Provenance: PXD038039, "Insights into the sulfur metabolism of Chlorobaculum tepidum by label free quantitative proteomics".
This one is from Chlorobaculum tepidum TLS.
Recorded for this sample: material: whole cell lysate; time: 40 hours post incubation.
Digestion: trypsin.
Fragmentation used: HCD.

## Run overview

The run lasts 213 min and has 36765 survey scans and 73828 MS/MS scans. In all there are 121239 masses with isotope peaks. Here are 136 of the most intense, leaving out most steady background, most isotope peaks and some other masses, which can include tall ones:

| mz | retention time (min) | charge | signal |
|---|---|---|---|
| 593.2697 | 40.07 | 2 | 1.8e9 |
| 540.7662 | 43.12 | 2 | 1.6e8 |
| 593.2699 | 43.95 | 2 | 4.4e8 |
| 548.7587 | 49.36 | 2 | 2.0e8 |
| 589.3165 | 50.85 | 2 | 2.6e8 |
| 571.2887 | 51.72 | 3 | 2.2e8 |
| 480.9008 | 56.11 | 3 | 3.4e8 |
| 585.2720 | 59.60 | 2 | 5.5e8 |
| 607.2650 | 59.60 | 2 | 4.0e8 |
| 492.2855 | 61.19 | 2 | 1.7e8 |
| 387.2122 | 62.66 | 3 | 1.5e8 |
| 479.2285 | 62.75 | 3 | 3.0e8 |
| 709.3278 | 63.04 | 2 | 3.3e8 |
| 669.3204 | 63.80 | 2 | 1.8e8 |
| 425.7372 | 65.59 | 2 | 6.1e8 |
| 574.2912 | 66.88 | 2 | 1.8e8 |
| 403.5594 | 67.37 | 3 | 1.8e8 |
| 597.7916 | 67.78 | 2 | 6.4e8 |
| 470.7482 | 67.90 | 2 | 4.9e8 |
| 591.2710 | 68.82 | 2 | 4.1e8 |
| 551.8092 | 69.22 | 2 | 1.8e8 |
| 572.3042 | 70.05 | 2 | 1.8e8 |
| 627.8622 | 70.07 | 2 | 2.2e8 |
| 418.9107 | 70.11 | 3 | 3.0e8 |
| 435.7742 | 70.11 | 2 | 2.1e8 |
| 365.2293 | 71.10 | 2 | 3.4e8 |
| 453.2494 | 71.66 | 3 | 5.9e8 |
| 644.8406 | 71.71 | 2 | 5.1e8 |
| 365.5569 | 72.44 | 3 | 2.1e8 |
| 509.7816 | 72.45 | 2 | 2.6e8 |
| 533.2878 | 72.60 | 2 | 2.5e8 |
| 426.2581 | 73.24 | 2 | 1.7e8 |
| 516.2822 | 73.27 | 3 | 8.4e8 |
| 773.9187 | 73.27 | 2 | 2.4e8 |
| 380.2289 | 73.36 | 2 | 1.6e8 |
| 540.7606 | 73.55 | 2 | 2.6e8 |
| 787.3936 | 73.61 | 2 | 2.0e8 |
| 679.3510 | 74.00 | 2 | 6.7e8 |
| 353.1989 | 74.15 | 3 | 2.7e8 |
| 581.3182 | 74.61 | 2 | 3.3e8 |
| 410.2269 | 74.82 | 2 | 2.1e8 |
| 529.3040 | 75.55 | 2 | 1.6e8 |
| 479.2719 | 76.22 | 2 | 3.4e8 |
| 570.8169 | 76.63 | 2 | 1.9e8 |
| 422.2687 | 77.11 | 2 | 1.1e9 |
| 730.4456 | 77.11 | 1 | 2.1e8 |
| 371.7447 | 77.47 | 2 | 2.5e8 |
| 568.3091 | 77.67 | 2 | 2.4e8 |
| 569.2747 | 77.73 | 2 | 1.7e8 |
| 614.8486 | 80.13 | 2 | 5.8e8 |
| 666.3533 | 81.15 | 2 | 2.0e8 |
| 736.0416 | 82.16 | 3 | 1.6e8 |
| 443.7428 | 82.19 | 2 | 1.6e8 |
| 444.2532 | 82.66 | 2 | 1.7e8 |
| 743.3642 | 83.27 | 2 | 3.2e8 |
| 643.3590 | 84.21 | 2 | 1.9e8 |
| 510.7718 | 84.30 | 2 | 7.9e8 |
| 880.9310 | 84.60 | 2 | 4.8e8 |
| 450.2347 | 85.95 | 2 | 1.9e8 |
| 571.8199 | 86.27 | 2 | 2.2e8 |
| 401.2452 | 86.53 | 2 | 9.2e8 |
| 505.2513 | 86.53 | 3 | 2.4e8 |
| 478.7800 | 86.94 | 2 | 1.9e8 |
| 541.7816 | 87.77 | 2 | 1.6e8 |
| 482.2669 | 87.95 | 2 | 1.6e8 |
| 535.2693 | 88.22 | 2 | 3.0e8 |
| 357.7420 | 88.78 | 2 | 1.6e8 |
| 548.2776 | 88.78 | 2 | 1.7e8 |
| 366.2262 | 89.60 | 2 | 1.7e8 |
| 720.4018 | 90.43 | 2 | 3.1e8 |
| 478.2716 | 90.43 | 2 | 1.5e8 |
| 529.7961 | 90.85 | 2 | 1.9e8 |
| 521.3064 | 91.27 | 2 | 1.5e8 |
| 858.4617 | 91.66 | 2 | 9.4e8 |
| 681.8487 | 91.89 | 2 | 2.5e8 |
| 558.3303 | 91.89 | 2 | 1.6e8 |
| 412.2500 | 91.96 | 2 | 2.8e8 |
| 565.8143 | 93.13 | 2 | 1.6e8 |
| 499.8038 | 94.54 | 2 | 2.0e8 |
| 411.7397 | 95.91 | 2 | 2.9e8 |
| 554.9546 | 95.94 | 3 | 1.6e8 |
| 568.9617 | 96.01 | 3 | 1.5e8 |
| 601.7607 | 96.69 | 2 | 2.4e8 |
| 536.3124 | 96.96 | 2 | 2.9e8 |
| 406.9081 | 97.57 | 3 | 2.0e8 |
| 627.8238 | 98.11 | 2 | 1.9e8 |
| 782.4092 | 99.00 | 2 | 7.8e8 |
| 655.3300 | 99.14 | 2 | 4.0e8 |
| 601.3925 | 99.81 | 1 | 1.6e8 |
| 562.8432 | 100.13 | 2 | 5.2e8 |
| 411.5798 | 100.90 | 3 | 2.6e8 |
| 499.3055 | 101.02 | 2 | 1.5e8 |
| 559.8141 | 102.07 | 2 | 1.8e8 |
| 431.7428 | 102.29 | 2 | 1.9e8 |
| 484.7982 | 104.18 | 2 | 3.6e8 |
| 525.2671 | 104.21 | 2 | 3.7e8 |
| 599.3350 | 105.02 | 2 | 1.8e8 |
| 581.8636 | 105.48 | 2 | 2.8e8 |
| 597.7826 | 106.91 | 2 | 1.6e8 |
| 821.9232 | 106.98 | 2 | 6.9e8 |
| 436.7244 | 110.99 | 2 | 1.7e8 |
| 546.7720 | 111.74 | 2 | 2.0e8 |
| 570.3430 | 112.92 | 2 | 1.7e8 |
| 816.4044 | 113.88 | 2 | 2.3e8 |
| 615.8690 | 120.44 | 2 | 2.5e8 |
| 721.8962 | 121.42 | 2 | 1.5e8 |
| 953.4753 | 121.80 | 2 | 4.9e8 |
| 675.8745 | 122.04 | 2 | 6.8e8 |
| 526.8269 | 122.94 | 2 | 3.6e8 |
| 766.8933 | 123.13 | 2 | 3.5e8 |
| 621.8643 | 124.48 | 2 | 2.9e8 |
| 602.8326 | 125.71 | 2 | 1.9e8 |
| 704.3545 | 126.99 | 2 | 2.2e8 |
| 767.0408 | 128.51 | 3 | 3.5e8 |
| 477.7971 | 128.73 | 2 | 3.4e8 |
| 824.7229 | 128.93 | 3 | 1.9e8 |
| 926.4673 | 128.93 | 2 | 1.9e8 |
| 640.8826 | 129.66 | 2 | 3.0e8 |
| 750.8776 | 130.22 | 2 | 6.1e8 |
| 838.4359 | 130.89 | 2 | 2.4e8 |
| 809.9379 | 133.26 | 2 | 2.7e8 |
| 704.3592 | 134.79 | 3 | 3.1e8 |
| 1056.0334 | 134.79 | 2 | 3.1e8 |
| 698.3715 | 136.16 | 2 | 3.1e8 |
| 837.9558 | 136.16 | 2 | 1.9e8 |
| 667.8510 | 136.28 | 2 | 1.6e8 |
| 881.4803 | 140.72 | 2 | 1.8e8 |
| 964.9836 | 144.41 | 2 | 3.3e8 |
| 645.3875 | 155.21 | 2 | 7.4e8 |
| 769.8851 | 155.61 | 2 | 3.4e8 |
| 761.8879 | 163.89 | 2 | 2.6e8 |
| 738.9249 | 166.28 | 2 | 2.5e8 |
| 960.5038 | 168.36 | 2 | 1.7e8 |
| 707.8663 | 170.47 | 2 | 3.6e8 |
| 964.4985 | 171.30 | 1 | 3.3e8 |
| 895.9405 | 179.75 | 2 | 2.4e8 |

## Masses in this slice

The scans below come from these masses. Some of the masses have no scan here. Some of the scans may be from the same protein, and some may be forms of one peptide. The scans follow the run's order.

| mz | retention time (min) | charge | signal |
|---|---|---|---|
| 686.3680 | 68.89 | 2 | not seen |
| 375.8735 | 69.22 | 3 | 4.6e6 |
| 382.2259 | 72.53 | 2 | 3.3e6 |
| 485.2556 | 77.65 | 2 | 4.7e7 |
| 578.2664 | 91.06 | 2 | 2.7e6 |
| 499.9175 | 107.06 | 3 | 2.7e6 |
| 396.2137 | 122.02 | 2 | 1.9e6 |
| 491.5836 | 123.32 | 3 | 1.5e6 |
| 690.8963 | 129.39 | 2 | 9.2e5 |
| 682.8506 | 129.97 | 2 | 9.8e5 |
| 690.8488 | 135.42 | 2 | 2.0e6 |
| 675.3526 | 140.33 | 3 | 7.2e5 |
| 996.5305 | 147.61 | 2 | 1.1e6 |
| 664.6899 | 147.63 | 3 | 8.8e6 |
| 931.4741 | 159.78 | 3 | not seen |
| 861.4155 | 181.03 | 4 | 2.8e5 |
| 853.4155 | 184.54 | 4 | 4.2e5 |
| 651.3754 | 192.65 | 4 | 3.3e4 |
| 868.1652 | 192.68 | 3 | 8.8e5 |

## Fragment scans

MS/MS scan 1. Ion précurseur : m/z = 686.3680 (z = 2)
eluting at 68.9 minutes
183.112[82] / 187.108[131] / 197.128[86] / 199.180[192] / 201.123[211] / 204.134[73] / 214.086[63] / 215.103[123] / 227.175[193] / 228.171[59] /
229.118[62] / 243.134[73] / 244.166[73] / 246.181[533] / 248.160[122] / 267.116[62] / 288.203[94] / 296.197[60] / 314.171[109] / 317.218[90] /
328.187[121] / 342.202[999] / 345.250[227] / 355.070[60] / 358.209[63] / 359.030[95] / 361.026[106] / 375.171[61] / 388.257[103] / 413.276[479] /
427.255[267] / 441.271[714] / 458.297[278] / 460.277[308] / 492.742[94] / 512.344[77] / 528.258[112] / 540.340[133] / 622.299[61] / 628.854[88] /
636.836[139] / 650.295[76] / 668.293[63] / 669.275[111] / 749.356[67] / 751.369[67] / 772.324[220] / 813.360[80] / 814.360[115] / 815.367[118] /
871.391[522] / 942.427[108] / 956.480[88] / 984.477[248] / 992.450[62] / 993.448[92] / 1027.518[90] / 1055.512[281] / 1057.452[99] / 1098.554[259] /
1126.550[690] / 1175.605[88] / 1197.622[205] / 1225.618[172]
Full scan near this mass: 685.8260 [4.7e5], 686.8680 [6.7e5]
Ranked matches:
  DAANRDEVIAAVK | very strong, 99%
Protein: Exopolyphosphatase, putative (CT0099, Q8KG69)
Peak labels: 246.181 [y2+] | 317.218 [y3+] | 388.257 [y4+] | 628.854 [y12++] | 528.258 [b5+] | 772.324 [b7+] | 871.391 [b8+] | 984.477 [b9+] | 492.742 [b9++] | 1055.512 [b10+] | 1126.550 [b11+] | 1225.618 [b12+] | 228.171 [y2-H2O+] | 956.480 [a9+] | 1027.518 [a10+] | 1098.554 [a11+] | 1197.622 [a12+] | 342.202 [internal EVI]

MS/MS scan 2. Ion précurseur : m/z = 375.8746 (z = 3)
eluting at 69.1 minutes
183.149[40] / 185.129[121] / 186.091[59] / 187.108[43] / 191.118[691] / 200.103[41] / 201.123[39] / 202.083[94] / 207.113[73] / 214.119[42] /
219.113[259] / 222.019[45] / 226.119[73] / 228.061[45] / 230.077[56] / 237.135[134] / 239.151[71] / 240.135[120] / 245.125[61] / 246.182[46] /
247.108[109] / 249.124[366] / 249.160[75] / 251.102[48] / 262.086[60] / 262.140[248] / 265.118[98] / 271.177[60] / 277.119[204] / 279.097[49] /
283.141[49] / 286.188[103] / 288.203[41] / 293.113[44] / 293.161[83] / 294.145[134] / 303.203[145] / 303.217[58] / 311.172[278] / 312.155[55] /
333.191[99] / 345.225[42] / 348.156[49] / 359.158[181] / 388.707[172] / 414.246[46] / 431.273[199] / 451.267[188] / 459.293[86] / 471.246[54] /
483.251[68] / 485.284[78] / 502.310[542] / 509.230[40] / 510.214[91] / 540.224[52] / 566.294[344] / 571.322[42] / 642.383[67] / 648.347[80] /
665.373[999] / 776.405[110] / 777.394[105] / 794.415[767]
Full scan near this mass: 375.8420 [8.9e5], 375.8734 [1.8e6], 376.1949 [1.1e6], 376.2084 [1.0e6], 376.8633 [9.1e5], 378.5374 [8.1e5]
Ranked matches:
  LAFEYAQKR | very strong, 99%
Protein: 3-isopropylmalate dehydrogenase (leuB, P59028)
Peak labels: 303.217 [y2+] | 431.273 [y3+] | 502.310 [y4+] | 665.373 [y5+] | 333.191 [y5++] | 794.415 [y6+] | 471.246 [y7++] | 185.129 [b2+] | 286.188 [y2-NH3+] | 414.246 [y3-NH3+] | 485.284 [y4-NH3+] | 648.347 [y5-NH3+] | 776.405 [y6-H2O+] | 777.394 [y6-NH3+] | 388.707 [y6-H2O++] | 348.156 [internal AFE]

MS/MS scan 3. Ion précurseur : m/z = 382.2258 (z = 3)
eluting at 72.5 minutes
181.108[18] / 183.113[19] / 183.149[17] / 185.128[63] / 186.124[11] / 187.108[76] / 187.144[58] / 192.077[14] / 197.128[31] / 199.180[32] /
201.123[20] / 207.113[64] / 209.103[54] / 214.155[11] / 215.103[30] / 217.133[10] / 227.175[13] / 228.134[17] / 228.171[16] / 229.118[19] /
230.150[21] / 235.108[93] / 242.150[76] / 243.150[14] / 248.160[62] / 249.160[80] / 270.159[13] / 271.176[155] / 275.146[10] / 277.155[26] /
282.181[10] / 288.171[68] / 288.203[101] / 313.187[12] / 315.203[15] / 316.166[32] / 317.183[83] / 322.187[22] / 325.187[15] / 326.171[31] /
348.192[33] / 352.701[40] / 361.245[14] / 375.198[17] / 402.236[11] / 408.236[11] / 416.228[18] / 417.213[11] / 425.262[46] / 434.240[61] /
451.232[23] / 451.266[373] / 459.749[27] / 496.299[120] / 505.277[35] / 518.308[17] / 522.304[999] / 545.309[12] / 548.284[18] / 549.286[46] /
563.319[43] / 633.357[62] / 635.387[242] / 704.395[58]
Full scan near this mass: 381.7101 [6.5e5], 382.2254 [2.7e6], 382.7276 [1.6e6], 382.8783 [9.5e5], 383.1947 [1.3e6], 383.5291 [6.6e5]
Ranked matches: no confident match
Some peaks fit a peptide that may have been co-isolated: GAIAYIR/2 at m/z 382.23, with 242.150 [b3+] | 288.203 [y2+] | 313.187 [b4+] | 451.266 [y3+] | 522.304 [y4+] | 635.387 [y5+]

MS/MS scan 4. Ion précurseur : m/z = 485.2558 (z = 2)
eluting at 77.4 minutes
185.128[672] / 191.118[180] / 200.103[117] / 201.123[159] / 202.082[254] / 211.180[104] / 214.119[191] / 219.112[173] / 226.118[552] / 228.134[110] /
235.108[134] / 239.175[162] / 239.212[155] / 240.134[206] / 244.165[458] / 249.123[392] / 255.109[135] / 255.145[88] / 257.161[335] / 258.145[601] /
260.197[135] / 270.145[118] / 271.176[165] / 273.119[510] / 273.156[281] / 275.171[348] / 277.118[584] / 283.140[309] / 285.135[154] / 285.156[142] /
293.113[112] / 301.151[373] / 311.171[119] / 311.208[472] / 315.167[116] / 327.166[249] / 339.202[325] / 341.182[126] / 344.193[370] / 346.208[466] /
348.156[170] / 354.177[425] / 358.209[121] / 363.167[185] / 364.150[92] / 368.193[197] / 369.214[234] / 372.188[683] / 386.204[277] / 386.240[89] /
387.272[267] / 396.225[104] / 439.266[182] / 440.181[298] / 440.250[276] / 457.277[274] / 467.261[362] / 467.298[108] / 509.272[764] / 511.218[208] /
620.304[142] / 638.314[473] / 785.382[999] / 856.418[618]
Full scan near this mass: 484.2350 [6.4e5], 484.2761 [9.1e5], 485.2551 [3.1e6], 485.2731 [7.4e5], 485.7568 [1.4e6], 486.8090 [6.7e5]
Relative to scan 2, the neutral mass is about 156.10 Da lighter. Recurring here: that scan's b2+. Moved by the same mass: that scan's y3+ to 275.171 (y2+ here), y4+ to 346.208 (y3+ here), y5+ to 509.272 (y4+ here), y6+ to 638.314 (y5+ here).
Ranked matches:
  LAFEYAQK | very strong, 99%
Protein: 3-isopropylmalate dehydrogenase (leuB, P59028)
Peak labels: 275.171 [y2+] | 346.208 [y3+] | 509.272 [y4+] | 638.314 [y5+] | 785.382 [y6+] | 856.418 [y7+] | 185.128 [b2+] | 257.161 [y2-H2O+] | 258.145 [y2-NH3+] | 620.304 [y5-H2O+] | 348.156 [internal AFE] | 363.167 [internal YAQ] | 364.150 [internal EYA] | 440.181 [internal FEY] | 511.218 [internal AFEY]

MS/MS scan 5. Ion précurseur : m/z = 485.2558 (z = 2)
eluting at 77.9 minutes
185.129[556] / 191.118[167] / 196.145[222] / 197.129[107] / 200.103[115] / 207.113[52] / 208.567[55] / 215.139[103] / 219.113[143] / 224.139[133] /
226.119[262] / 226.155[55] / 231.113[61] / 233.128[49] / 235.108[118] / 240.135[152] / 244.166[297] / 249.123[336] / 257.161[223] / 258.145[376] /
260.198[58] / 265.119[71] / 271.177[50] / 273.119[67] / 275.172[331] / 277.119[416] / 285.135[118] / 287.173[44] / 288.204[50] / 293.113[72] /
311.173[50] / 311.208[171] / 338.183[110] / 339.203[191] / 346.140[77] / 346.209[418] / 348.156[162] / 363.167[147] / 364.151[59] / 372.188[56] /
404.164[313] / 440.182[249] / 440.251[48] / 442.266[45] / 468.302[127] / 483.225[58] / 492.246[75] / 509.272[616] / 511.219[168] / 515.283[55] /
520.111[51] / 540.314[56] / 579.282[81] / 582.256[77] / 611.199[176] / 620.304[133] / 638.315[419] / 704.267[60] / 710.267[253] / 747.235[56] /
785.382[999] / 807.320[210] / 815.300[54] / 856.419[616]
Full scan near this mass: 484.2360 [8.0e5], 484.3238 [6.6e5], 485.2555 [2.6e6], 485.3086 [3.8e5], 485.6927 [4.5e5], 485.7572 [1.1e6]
The same precursor as scan 4. The peaks in common include that scan's b2+, y2+, y3+, y4+, y5+, y6+ and y7+.
Ranked matches:
  LAFEYAQK | very strong, 99%
Protein: 3-isopropylmalate dehydrogenase (leuB, P59028)
Peak labels: 275.172 [y2+] | 346.209 [y3+] | 509.272 [y4+] | 638.315 [y5+] | 785.382 [y6+] | 856.419 [y7+] | 185.129 [b2+] | 257.161 [y2-H2O+] | 258.145 [y2-NH3+] | 492.246 [y4-NH3+] | 620.304 [y5-H2O+] | 191.118 [internal AF-CO] | 200.103 [internal AQ] | 207.113 [internal YA-CO] | 219.113 [internal AF] | 235.108 [internal YA] | 249.123 [internal FE-CO] | 265.119 [internal EY-CO] | 277.119 [internal FE] | 293.113 [internal EY] | 346.140 [internal EYA-H2O] | 348.156 [internal AFE] | 363.167 [internal YAQ] | 364.151 [internal EYA] | 440.182 [internal FEY] | 511.219 [internal AFEY]

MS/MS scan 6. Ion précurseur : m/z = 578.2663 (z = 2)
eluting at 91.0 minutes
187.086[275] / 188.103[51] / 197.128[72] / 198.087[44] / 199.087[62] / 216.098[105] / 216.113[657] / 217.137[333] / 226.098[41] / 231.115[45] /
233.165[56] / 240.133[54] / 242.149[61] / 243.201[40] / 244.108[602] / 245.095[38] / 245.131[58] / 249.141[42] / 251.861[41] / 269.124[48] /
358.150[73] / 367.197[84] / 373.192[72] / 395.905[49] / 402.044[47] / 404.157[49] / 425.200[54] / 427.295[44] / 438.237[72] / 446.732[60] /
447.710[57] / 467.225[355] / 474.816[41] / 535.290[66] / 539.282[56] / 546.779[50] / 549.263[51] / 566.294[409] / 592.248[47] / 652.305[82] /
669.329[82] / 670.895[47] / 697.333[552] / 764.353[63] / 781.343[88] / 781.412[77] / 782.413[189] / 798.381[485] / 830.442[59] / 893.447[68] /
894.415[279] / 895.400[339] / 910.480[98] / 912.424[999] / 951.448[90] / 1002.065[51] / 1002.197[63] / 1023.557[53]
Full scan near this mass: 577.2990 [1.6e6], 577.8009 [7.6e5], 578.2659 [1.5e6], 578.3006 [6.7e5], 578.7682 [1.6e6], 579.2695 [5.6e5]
Ranked matches:
  GWNTMVYER | very strong, 99%
Protein: 3-isopropylmalate dehydrogenase (leuB, P59028)
Peak labels: 467.225 [y3+] | 566.294 [y4+] | 697.333 [y5+] | 798.381 [y6+] | 912.424 [y7+] | 244.108 [b2+] | 358.150 [b3+] | 549.263 [y4-NH3+] | 894.415 [y7-H2O+] | 895.400 [y7-NH3+] | 447.710 [y7-H2O++] | 226.098 [b2-H2O+] | 216.113 [a2+] | 188.103 [internal NT-CO] | 198.087 [internal NT-H2O] | 216.098 [internal NT] | 231.115 [internal MV]

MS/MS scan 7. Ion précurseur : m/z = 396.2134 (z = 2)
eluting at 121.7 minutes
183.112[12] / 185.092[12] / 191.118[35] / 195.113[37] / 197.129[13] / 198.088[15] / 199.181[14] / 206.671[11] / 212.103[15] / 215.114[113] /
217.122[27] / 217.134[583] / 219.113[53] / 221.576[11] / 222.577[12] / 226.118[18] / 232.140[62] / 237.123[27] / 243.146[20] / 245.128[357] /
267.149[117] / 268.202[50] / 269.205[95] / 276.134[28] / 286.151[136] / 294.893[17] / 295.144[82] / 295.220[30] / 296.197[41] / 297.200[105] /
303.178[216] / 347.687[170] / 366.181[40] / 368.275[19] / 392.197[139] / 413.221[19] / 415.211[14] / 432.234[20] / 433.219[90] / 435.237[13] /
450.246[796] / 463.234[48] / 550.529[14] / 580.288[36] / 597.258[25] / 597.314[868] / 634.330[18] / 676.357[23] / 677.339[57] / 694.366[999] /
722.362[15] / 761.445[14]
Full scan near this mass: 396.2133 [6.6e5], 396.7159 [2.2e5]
Ranked matches:
  PPFFAGR | very strong, 99%
Protein: Exopolyphosphatase, putative (CT0099, Q8KG69)
Peak labels: 232.140 [y2+] | 303.178 [y3+] | 450.246 [y4+] | 597.314 [y5+] | 694.366 [y6+] | 347.687 [y6++] | 195.113 [b2+] | 215.114 [y2-NH3+] | 286.151 [y3-NH3+] | 432.234 [y4-H2O+] | 433.219 [y4-NH3+] | 580.288 [y5-NH3+] | 677.339 [y6-NH3+] | 191.118 [internal FA-CO] | 217.134 [internal PF-CO] | 219.113 [internal FA] | 245.128 [internal PF] | 267.149 [internal FF-CO] | 276.134 [internal FAG] | 295.144 [internal FF] | 366.181 [internal FFA] | 392.197 [internal PFF] | 463.234 [internal PFFA]

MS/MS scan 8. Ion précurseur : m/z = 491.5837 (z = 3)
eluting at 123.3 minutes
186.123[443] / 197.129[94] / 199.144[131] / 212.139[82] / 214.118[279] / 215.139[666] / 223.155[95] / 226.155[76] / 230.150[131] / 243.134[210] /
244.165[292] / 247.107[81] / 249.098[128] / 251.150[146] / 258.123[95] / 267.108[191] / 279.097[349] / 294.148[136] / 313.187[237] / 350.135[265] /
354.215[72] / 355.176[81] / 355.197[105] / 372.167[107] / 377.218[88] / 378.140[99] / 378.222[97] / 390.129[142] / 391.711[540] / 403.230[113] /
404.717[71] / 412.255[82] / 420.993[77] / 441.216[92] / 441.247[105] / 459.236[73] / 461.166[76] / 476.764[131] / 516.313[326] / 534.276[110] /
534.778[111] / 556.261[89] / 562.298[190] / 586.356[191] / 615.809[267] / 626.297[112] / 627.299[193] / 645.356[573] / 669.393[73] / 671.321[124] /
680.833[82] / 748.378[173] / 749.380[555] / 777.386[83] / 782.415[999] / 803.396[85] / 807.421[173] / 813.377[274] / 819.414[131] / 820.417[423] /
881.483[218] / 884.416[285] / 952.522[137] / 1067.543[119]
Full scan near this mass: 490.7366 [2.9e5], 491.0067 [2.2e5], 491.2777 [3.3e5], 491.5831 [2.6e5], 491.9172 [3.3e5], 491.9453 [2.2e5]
Ranked matches:
  LEYDAVHELLDR | very strong, 99%
Protein: Exopolyphosphatase, putative (CT0099, Q8KG69)
Peak labels: 403.230 [y3+] | 516.313 [y4+] | 645.356 [y5+] | 782.415 [y6+] | 391.711 [y6++] | 881.483 [y7+] | 441.247 [y7++] | 952.522 [y8+] | 476.764 [y8++] | 1067.543 [y9+] | 534.276 [y9++] | 615.809 [y10++] | 243.134 [b2+] | 671.321 [y11-H2O++] | 215.139 [a2+] | 350.135 [internal YDA] | 534.778 [y9++ iso1]

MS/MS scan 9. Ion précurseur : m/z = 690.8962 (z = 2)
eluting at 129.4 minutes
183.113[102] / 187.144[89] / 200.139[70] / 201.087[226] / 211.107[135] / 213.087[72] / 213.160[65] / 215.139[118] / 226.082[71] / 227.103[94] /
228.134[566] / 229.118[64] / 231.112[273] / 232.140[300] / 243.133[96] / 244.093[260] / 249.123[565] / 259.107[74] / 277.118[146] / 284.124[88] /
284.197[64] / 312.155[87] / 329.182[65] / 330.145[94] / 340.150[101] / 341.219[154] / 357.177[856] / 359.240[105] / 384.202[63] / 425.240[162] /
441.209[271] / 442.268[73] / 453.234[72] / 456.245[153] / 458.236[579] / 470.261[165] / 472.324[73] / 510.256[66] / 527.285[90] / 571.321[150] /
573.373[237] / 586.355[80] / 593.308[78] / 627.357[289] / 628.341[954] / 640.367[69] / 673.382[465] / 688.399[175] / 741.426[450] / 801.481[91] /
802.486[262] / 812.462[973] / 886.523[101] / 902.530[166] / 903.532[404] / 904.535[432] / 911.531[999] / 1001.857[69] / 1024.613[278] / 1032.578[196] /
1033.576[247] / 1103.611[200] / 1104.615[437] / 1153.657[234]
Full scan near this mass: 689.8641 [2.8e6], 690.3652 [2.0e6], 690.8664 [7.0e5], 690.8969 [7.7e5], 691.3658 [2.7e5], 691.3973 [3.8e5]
Ranked matches:
  LNEIVALGIPEGR | very strong, 99%
Protein: Exopolyphosphatase, putative (CT0099, Q8KG69)
Peak labels: 232.140 [y2+] | 458.236 [y4+] | 571.321 [y5+] | 628.341 [y6+] | 741.426 [y7+] | 812.462 [y8+] | 911.531 [y9+] | 1024.613 [y10+] | 1153.657 [y11+] | 228.134 [b2+] | 357.177 [b3+] | 470.261 [b4+] | 640.367 [b6+] | 441.209 [y4-NH3+] | 211.107 [b2-NH3+] | 340.150 [b3-NH3+] | 453.234 [b4-NH3+] | 200.139 [a2+] | 329.182 [a3+] | 442.268 [a4+] | 213.160 [internal IV] | 215.139 [internal EI-CO] | 226.082 [internal NE-H2O] | 227.103 [internal PE] | 243.133 [internal EI] | 244.093 [internal NE] | 284.124 [internal PEG] | 284.197 [internal IVA] | 341.219 [internal VALG] | 456.245 [internal NEIV]
Likely also present: EFAETLDTIAIR/2 at m/z 689.86, with 277.118 [b2+] | 359.240 [y3+] | 472.324 [y4+] | 573.373 [y5+] | 688.399 [y6+] | 801.481 [y7+] | 902.530 [y8+]

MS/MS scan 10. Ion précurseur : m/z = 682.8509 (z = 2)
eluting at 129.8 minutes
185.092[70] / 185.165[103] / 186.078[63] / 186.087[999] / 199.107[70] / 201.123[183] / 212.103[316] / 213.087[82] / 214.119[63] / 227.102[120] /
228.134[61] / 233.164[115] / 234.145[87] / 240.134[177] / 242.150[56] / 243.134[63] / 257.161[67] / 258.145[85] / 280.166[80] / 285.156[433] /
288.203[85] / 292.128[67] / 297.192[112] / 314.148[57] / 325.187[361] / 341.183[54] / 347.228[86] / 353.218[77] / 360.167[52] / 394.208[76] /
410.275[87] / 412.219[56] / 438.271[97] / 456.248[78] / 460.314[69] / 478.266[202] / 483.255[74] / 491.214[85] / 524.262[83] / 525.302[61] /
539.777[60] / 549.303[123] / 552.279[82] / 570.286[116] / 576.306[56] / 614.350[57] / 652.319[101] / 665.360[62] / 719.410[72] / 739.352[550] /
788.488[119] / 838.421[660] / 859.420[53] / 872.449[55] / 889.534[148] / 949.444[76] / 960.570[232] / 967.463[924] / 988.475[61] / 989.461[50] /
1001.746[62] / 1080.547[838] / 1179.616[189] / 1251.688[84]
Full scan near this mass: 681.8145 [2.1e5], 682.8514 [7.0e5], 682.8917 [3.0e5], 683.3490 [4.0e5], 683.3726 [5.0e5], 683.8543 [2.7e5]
Ranked matches:
  ANVLEVSQFW[+15.9949]R | moderate, 75%
Protein: 3-isopropylmalate dehydrogenase (leuB, P59028), if the peptide is right
Peak labels: 524.262 [y3+] | 652.319 [y4+] | 739.352 [y5+] | 838.421 [y6+] | 967.463 [y7+] | 1080.547 [y8+] | 1179.616 [y9+] | 186.087 [b2+] | 285.156 [b3+] | 360.167 [y2-NH3+] | 949.444 [y7-H2O+] | 257.161 [a3+] | 214.119 [internal NV] | 243.134 [internal LE] | 456.248 [internal NVLE]

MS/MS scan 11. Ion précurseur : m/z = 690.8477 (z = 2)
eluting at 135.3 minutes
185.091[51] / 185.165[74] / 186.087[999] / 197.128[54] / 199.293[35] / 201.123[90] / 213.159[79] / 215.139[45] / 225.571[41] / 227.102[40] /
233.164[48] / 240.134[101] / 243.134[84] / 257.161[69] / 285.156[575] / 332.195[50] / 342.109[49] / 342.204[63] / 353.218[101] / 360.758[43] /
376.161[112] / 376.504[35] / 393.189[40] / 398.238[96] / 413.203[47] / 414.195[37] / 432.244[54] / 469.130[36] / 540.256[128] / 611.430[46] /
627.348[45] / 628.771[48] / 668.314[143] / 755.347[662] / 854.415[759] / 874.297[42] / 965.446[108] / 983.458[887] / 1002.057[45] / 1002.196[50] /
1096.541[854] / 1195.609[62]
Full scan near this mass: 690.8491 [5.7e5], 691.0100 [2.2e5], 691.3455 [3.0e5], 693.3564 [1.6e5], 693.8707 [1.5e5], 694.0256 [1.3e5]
Ranked matches:
  ANVLEVSQFW[+31.9898]R | strong, 90%
Protein: 3-isopropylmalate dehydrogenase (leuB, P59028)
Peak labels: 393.189 [y2+] | 540.256 [y3+] | 668.314 [y4+] | 755.347 [y5+] | 854.415 [y6+] | 983.458 [y7+] | 1096.541 [y8+] | 1195.609 [y9+] | 186.087 [b2+] | 285.156 [b3+] | 398.238 [b4+] | 376.161 [y2-NH3+] | 965.446 [y7-H2O+] | 257.161 [a3+] | 185.165 [internal VL-CO] | 213.159 [internal VL] | 215.139 [internal LE-CO] | 243.134 [internal LE] | 342.204 [internal VLE]

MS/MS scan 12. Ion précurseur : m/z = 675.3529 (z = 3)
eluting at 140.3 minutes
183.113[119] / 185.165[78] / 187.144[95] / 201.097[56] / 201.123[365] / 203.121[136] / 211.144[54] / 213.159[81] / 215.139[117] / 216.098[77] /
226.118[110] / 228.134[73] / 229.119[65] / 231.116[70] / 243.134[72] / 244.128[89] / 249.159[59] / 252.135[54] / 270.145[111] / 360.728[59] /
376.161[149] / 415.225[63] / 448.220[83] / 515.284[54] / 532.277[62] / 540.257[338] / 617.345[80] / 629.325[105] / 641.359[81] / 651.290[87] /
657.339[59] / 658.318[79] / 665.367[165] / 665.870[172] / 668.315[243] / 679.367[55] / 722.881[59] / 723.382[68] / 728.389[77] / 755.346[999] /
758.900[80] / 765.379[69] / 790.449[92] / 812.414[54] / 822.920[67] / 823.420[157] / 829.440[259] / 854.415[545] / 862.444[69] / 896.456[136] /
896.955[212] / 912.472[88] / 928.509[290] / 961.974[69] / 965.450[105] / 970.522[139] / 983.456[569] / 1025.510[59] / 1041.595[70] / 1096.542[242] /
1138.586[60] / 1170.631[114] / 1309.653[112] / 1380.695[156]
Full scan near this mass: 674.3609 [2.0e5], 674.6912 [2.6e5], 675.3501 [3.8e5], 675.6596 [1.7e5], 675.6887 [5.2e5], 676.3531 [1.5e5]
Against scan 11, this peptide measures about 643.36 Da heavier. The peaks in common include that scan's y3+, y4+, y5+, y6+, y7+ and y8+. Shifted by that mass: that scan's b2+ to 829.440 (b8+ here), b3+ to 928.509 (b9+ here), b4+ to 1041.595 (b10+ here).
Ranked matches:
  VTSIDKANVLEVSQFW[+31.9898]R | strong, 85%
Protein: 3-isopropylmalate dehydrogenase (leuB, P59028)
Peak labels: 540.257 [y3+] | 668.315 [y4+] | 755.346 [y5+] | 854.415 [y6+] | 983.456 [y7+] | 1096.542 [y8+] | 1309.653 [y10+] | 1380.695 [y11+] | 812.414 [y13++] | 912.472 [y15++] | 201.123 [b2+] | 829.440 [b8+] | 415.225 [b8++] | 928.509 [b9+] | 1041.595 [b10+] | 1170.631 [b11+] | 376.161 [y2-NH3+] | 651.290 [y4-NH3+] | 965.450 [y7-H2O+] | 183.113 [b2-H2O+] | 270.145 [b3-H2O+] | 185.165 [internal VL-CO] | 213.159 [internal VL] | 215.139 [internal LE-CO] | 216.098 [internal SQ] | 229.119 [internal ID] | 243.134 [internal LE] | 244.128 [internal DK]

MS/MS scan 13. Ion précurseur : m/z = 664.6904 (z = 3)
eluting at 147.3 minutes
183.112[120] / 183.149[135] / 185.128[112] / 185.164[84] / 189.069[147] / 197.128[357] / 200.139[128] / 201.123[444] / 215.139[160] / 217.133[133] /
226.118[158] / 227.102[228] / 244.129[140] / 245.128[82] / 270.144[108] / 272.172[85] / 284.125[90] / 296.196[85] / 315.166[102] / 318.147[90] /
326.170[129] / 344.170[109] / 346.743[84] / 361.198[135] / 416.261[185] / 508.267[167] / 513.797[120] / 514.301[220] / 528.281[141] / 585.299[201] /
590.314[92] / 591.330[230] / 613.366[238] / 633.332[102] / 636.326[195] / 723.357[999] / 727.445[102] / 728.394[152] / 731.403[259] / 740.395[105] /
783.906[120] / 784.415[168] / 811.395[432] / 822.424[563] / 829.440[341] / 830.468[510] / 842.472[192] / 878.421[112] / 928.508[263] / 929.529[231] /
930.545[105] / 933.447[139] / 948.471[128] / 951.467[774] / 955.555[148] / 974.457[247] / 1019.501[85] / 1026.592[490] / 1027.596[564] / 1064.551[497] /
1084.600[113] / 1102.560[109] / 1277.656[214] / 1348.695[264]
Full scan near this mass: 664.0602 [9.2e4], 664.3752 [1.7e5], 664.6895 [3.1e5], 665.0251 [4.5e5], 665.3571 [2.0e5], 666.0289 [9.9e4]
Against scan 12, this peptide measures about 31.99 Da lighter. The peaks in common include that scan's b2+, b8+ and b9+. Shifted by that mass: scan 12's y3+ to 508.267, y4+ to 636.326, y5+ to 723.357, y6+ to 822.424, y7+ to 951.467.
Ranked matches:
  VTSIDKANVLEVSQFWR | very strong, 99%
Protein: 3-isopropylmalate dehydrogenase (leuB, P59028)
Peak labels: 361.198 [y2+] | 508.267 [y3+] | 636.326 [y4+] | 723.357 [y5+] | 822.424 [y6+] | 951.467 [y7+] | 1064.551 [y8+] | 1277.656 [y10+] | 1348.695 [y11+] | 201.123 [b2+] | 829.440 [b8+] | 928.508 [b9+] | 344.170 [y2-NH3+] | 183.112 [b2-H2O+] | 270.144 [b3-H2O+] | 315.166 [internal DKA]

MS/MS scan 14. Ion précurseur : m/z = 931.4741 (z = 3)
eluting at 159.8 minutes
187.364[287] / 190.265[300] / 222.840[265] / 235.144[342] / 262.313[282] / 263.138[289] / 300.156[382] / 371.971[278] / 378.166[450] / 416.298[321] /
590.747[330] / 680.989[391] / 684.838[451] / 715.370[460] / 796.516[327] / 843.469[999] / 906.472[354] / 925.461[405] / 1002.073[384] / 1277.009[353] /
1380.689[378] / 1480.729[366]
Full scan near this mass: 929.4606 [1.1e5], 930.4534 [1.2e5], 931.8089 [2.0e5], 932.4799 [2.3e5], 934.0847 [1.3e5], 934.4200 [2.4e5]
Ranked matches:
  VYDALVASSTLKTEVVQGTDFM[+15.9949]VFR | weak, 60%
Protein: 3-isopropylmalate dehydrogenase (leuB, P59028), if the peptide is right
Peak labels: 715.370 [y5+] | 263.138 [b2+] | 378.166 [b3+] | 906.472 [b9+] | 235.144 [a2+] | 925.461 [prec-H2O+++] | 300.156 [internal DAL]

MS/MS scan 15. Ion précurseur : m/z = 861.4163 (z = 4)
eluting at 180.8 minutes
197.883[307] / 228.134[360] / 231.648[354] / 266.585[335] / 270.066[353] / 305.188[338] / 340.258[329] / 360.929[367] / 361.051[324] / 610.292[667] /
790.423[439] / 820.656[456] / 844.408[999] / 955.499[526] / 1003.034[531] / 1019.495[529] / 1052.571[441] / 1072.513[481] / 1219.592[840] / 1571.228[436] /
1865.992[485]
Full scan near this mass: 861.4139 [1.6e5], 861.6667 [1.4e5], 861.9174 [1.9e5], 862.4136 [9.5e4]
Ranked matches:
  NIVHEVHQDFPEIELVDM[+15.9949]YVDNAAM[+15.9949]QVVR | weak, 60%
Protein: 3-isopropylmalate dehydrogenase (leuB, P59028), if the peptide is right
Peak labels: 790.423 [y7+] | 1019.495 [y9+] | 228.134 [b2+] | 1072.513 [b9+] | 1219.592 [b10+] | 610.292 [b10++] | 844.408 [b14++] | 955.499 [y9-CH4SO+]

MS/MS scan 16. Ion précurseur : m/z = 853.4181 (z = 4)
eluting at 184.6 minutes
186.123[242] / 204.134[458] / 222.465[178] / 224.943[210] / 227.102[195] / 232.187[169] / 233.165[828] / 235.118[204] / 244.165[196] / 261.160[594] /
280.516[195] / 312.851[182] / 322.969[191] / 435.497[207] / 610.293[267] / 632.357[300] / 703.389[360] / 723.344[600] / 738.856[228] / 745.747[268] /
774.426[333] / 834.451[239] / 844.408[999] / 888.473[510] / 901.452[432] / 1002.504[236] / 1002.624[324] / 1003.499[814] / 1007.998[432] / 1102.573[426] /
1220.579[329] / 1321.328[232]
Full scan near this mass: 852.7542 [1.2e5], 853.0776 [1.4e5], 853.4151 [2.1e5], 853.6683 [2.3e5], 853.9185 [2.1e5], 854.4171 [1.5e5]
Ranked matches:
  NIVHEVHQDFPEIELVDMYVDNAAMQVVR | strong, 90%
Protein: 3-isopropylmalate dehydrogenase (leuB, P59028)
Peak labels: 632.357 [y5+] | 703.389 [y6+] | 774.426 [y7+] | 888.473 [y8+] | 1003.499 [y9+] | 1102.573 [y10+] | 610.293 [b10++] | 723.344 [b12++] | 844.408 [b14++] | 1007.998 [b17++] | 227.102 [internal PE]

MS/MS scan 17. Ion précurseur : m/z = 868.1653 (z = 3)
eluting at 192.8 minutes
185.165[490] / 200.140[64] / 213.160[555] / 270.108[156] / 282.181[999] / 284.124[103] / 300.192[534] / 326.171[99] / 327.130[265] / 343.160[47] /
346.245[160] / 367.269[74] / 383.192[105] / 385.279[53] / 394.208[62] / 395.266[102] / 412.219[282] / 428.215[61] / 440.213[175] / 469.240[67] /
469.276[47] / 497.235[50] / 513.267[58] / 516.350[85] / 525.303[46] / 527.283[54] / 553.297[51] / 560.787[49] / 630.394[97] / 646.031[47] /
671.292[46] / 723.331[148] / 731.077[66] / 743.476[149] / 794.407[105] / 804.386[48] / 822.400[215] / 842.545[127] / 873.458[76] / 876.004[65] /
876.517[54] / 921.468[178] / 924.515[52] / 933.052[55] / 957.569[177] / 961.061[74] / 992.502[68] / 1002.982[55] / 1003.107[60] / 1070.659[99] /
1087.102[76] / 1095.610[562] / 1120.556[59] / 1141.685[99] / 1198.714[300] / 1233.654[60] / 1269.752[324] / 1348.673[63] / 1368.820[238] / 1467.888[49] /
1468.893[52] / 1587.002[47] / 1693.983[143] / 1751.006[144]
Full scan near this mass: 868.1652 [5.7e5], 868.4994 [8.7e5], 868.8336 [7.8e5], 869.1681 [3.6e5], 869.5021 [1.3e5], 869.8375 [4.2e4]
Ranked matches:
  IVSIPGDGIGPEVVAGALDVLNAVAKK | very strong, 99%
Protein: 3-isopropylmalate dehydrogenase (leuB, P59028)
Peak labels: 346.245 [y3+] | 516.350 [y5+] | 630.394 [y6+] | 743.476 [y7+] | 842.545 [y8+] | 957.569 [y9+] | 1070.659 [y10+] | 1141.685 [y11+] | 1198.714 [y12+] | 1269.752 [y13+] | 1368.820 [y14+] | 1467.888 [y15+] | 1693.983 [y17+] | 1751.006 [y18+] | 876.004 [y18++] | 961.061 [y20++] | 1095.610 [y23++] | 213.160 [b2+] | 300.192 [b3+] | 1087.102 [y23-NH3++] | 282.181 [b3-H2O+] | 395.266 [b4-H2O+] | 185.165 [a2+] | 200.140 [internal AK] | 270.108 [internal PGD] | 284.124 [internal GPE] | 326.171 [internal PEV] | 327.130 [internal PGDG] | 343.160 [internal GDGI] | 383.192 [internal IPGD] | 440.213 [internal PGDGI] | 497.235 [internal PGDGIG] | 553.297 [internal PEVVAG] | 1468.893 [y15+ iso1]

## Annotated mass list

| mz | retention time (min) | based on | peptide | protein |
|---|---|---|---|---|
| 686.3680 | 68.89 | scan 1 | DAANRDEVIAAVK | Exopolyphosphatase, putative (Q8KG69) |
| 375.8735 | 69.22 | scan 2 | LAFEYAQKR | leuB |
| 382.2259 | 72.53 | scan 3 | no label | - |
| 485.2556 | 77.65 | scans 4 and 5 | LAFEYAQK | leuB |
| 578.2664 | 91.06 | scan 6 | GWNTMVYER | leuB |
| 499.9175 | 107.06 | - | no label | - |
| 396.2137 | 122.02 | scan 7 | PPFFAGR | Exopolyphosphatase, putative (Q8KG69) |
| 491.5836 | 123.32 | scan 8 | LEYDAVHELLDR | Exopolyphosphatase, putative (Q8KG69) |
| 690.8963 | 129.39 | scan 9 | LNEIVALGIPEGR | Exopolyphosphatase, putative (Q8KG69) |
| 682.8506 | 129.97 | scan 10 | ANVLEVSQFW[+15.9949]R (uncertain) | leuB, if the peptide is right |
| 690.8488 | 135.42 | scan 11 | ANVLEVSQFW[+31.9898]R | leuB |
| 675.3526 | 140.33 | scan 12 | VTSIDKANVLEVSQFW[+31.9898]R | leuB |
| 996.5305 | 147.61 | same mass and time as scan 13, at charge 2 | VTSIDKANVLEVSQFWR | leuB |
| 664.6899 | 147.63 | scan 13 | VTSIDKANVLEVSQFWR | leuB |
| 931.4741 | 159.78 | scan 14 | VYDALVASSTLKTEVVQGTDFM[+15.9949]VFR (uncertain) | leuB, if the peptide is right |
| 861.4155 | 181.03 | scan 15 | NIVHEVHQDFPEIELVDM[+15.9949]YVDNAAM[+15.9949]QVVR (uncertain) | leuB, if the peptide is right |
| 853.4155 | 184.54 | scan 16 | NIVHEVHQDFPEIELVDMYVDNAAMQVVR | leuB |
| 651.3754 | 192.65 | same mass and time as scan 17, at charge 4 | IVSIPGDGIGPEVVAGALDVLNAVAKK | leuB |
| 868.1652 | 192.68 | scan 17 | IVSIPGDGIGPEVVAGALDVLNAVAKK | leuB |

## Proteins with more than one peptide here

- Scans 1, 7, 8 and 9: 4 peptides of Exopolyphosphatase, putative (CT0099, Q8KG69). These scans cover residues 103-115, 213-219, 252-263 and 269-281 of its 330 residues.
- Scans 2, 4, 5, 6, 11, 12, 13, 16 and 17: 7 peptides of 3-isopropylmalate dehydrogenase (leuB, P59028). These scans cover residues 5-31, 153-161, 170-178 and 183-228 of its 352 residues. Scans 10, 14 and 15 may belong here too.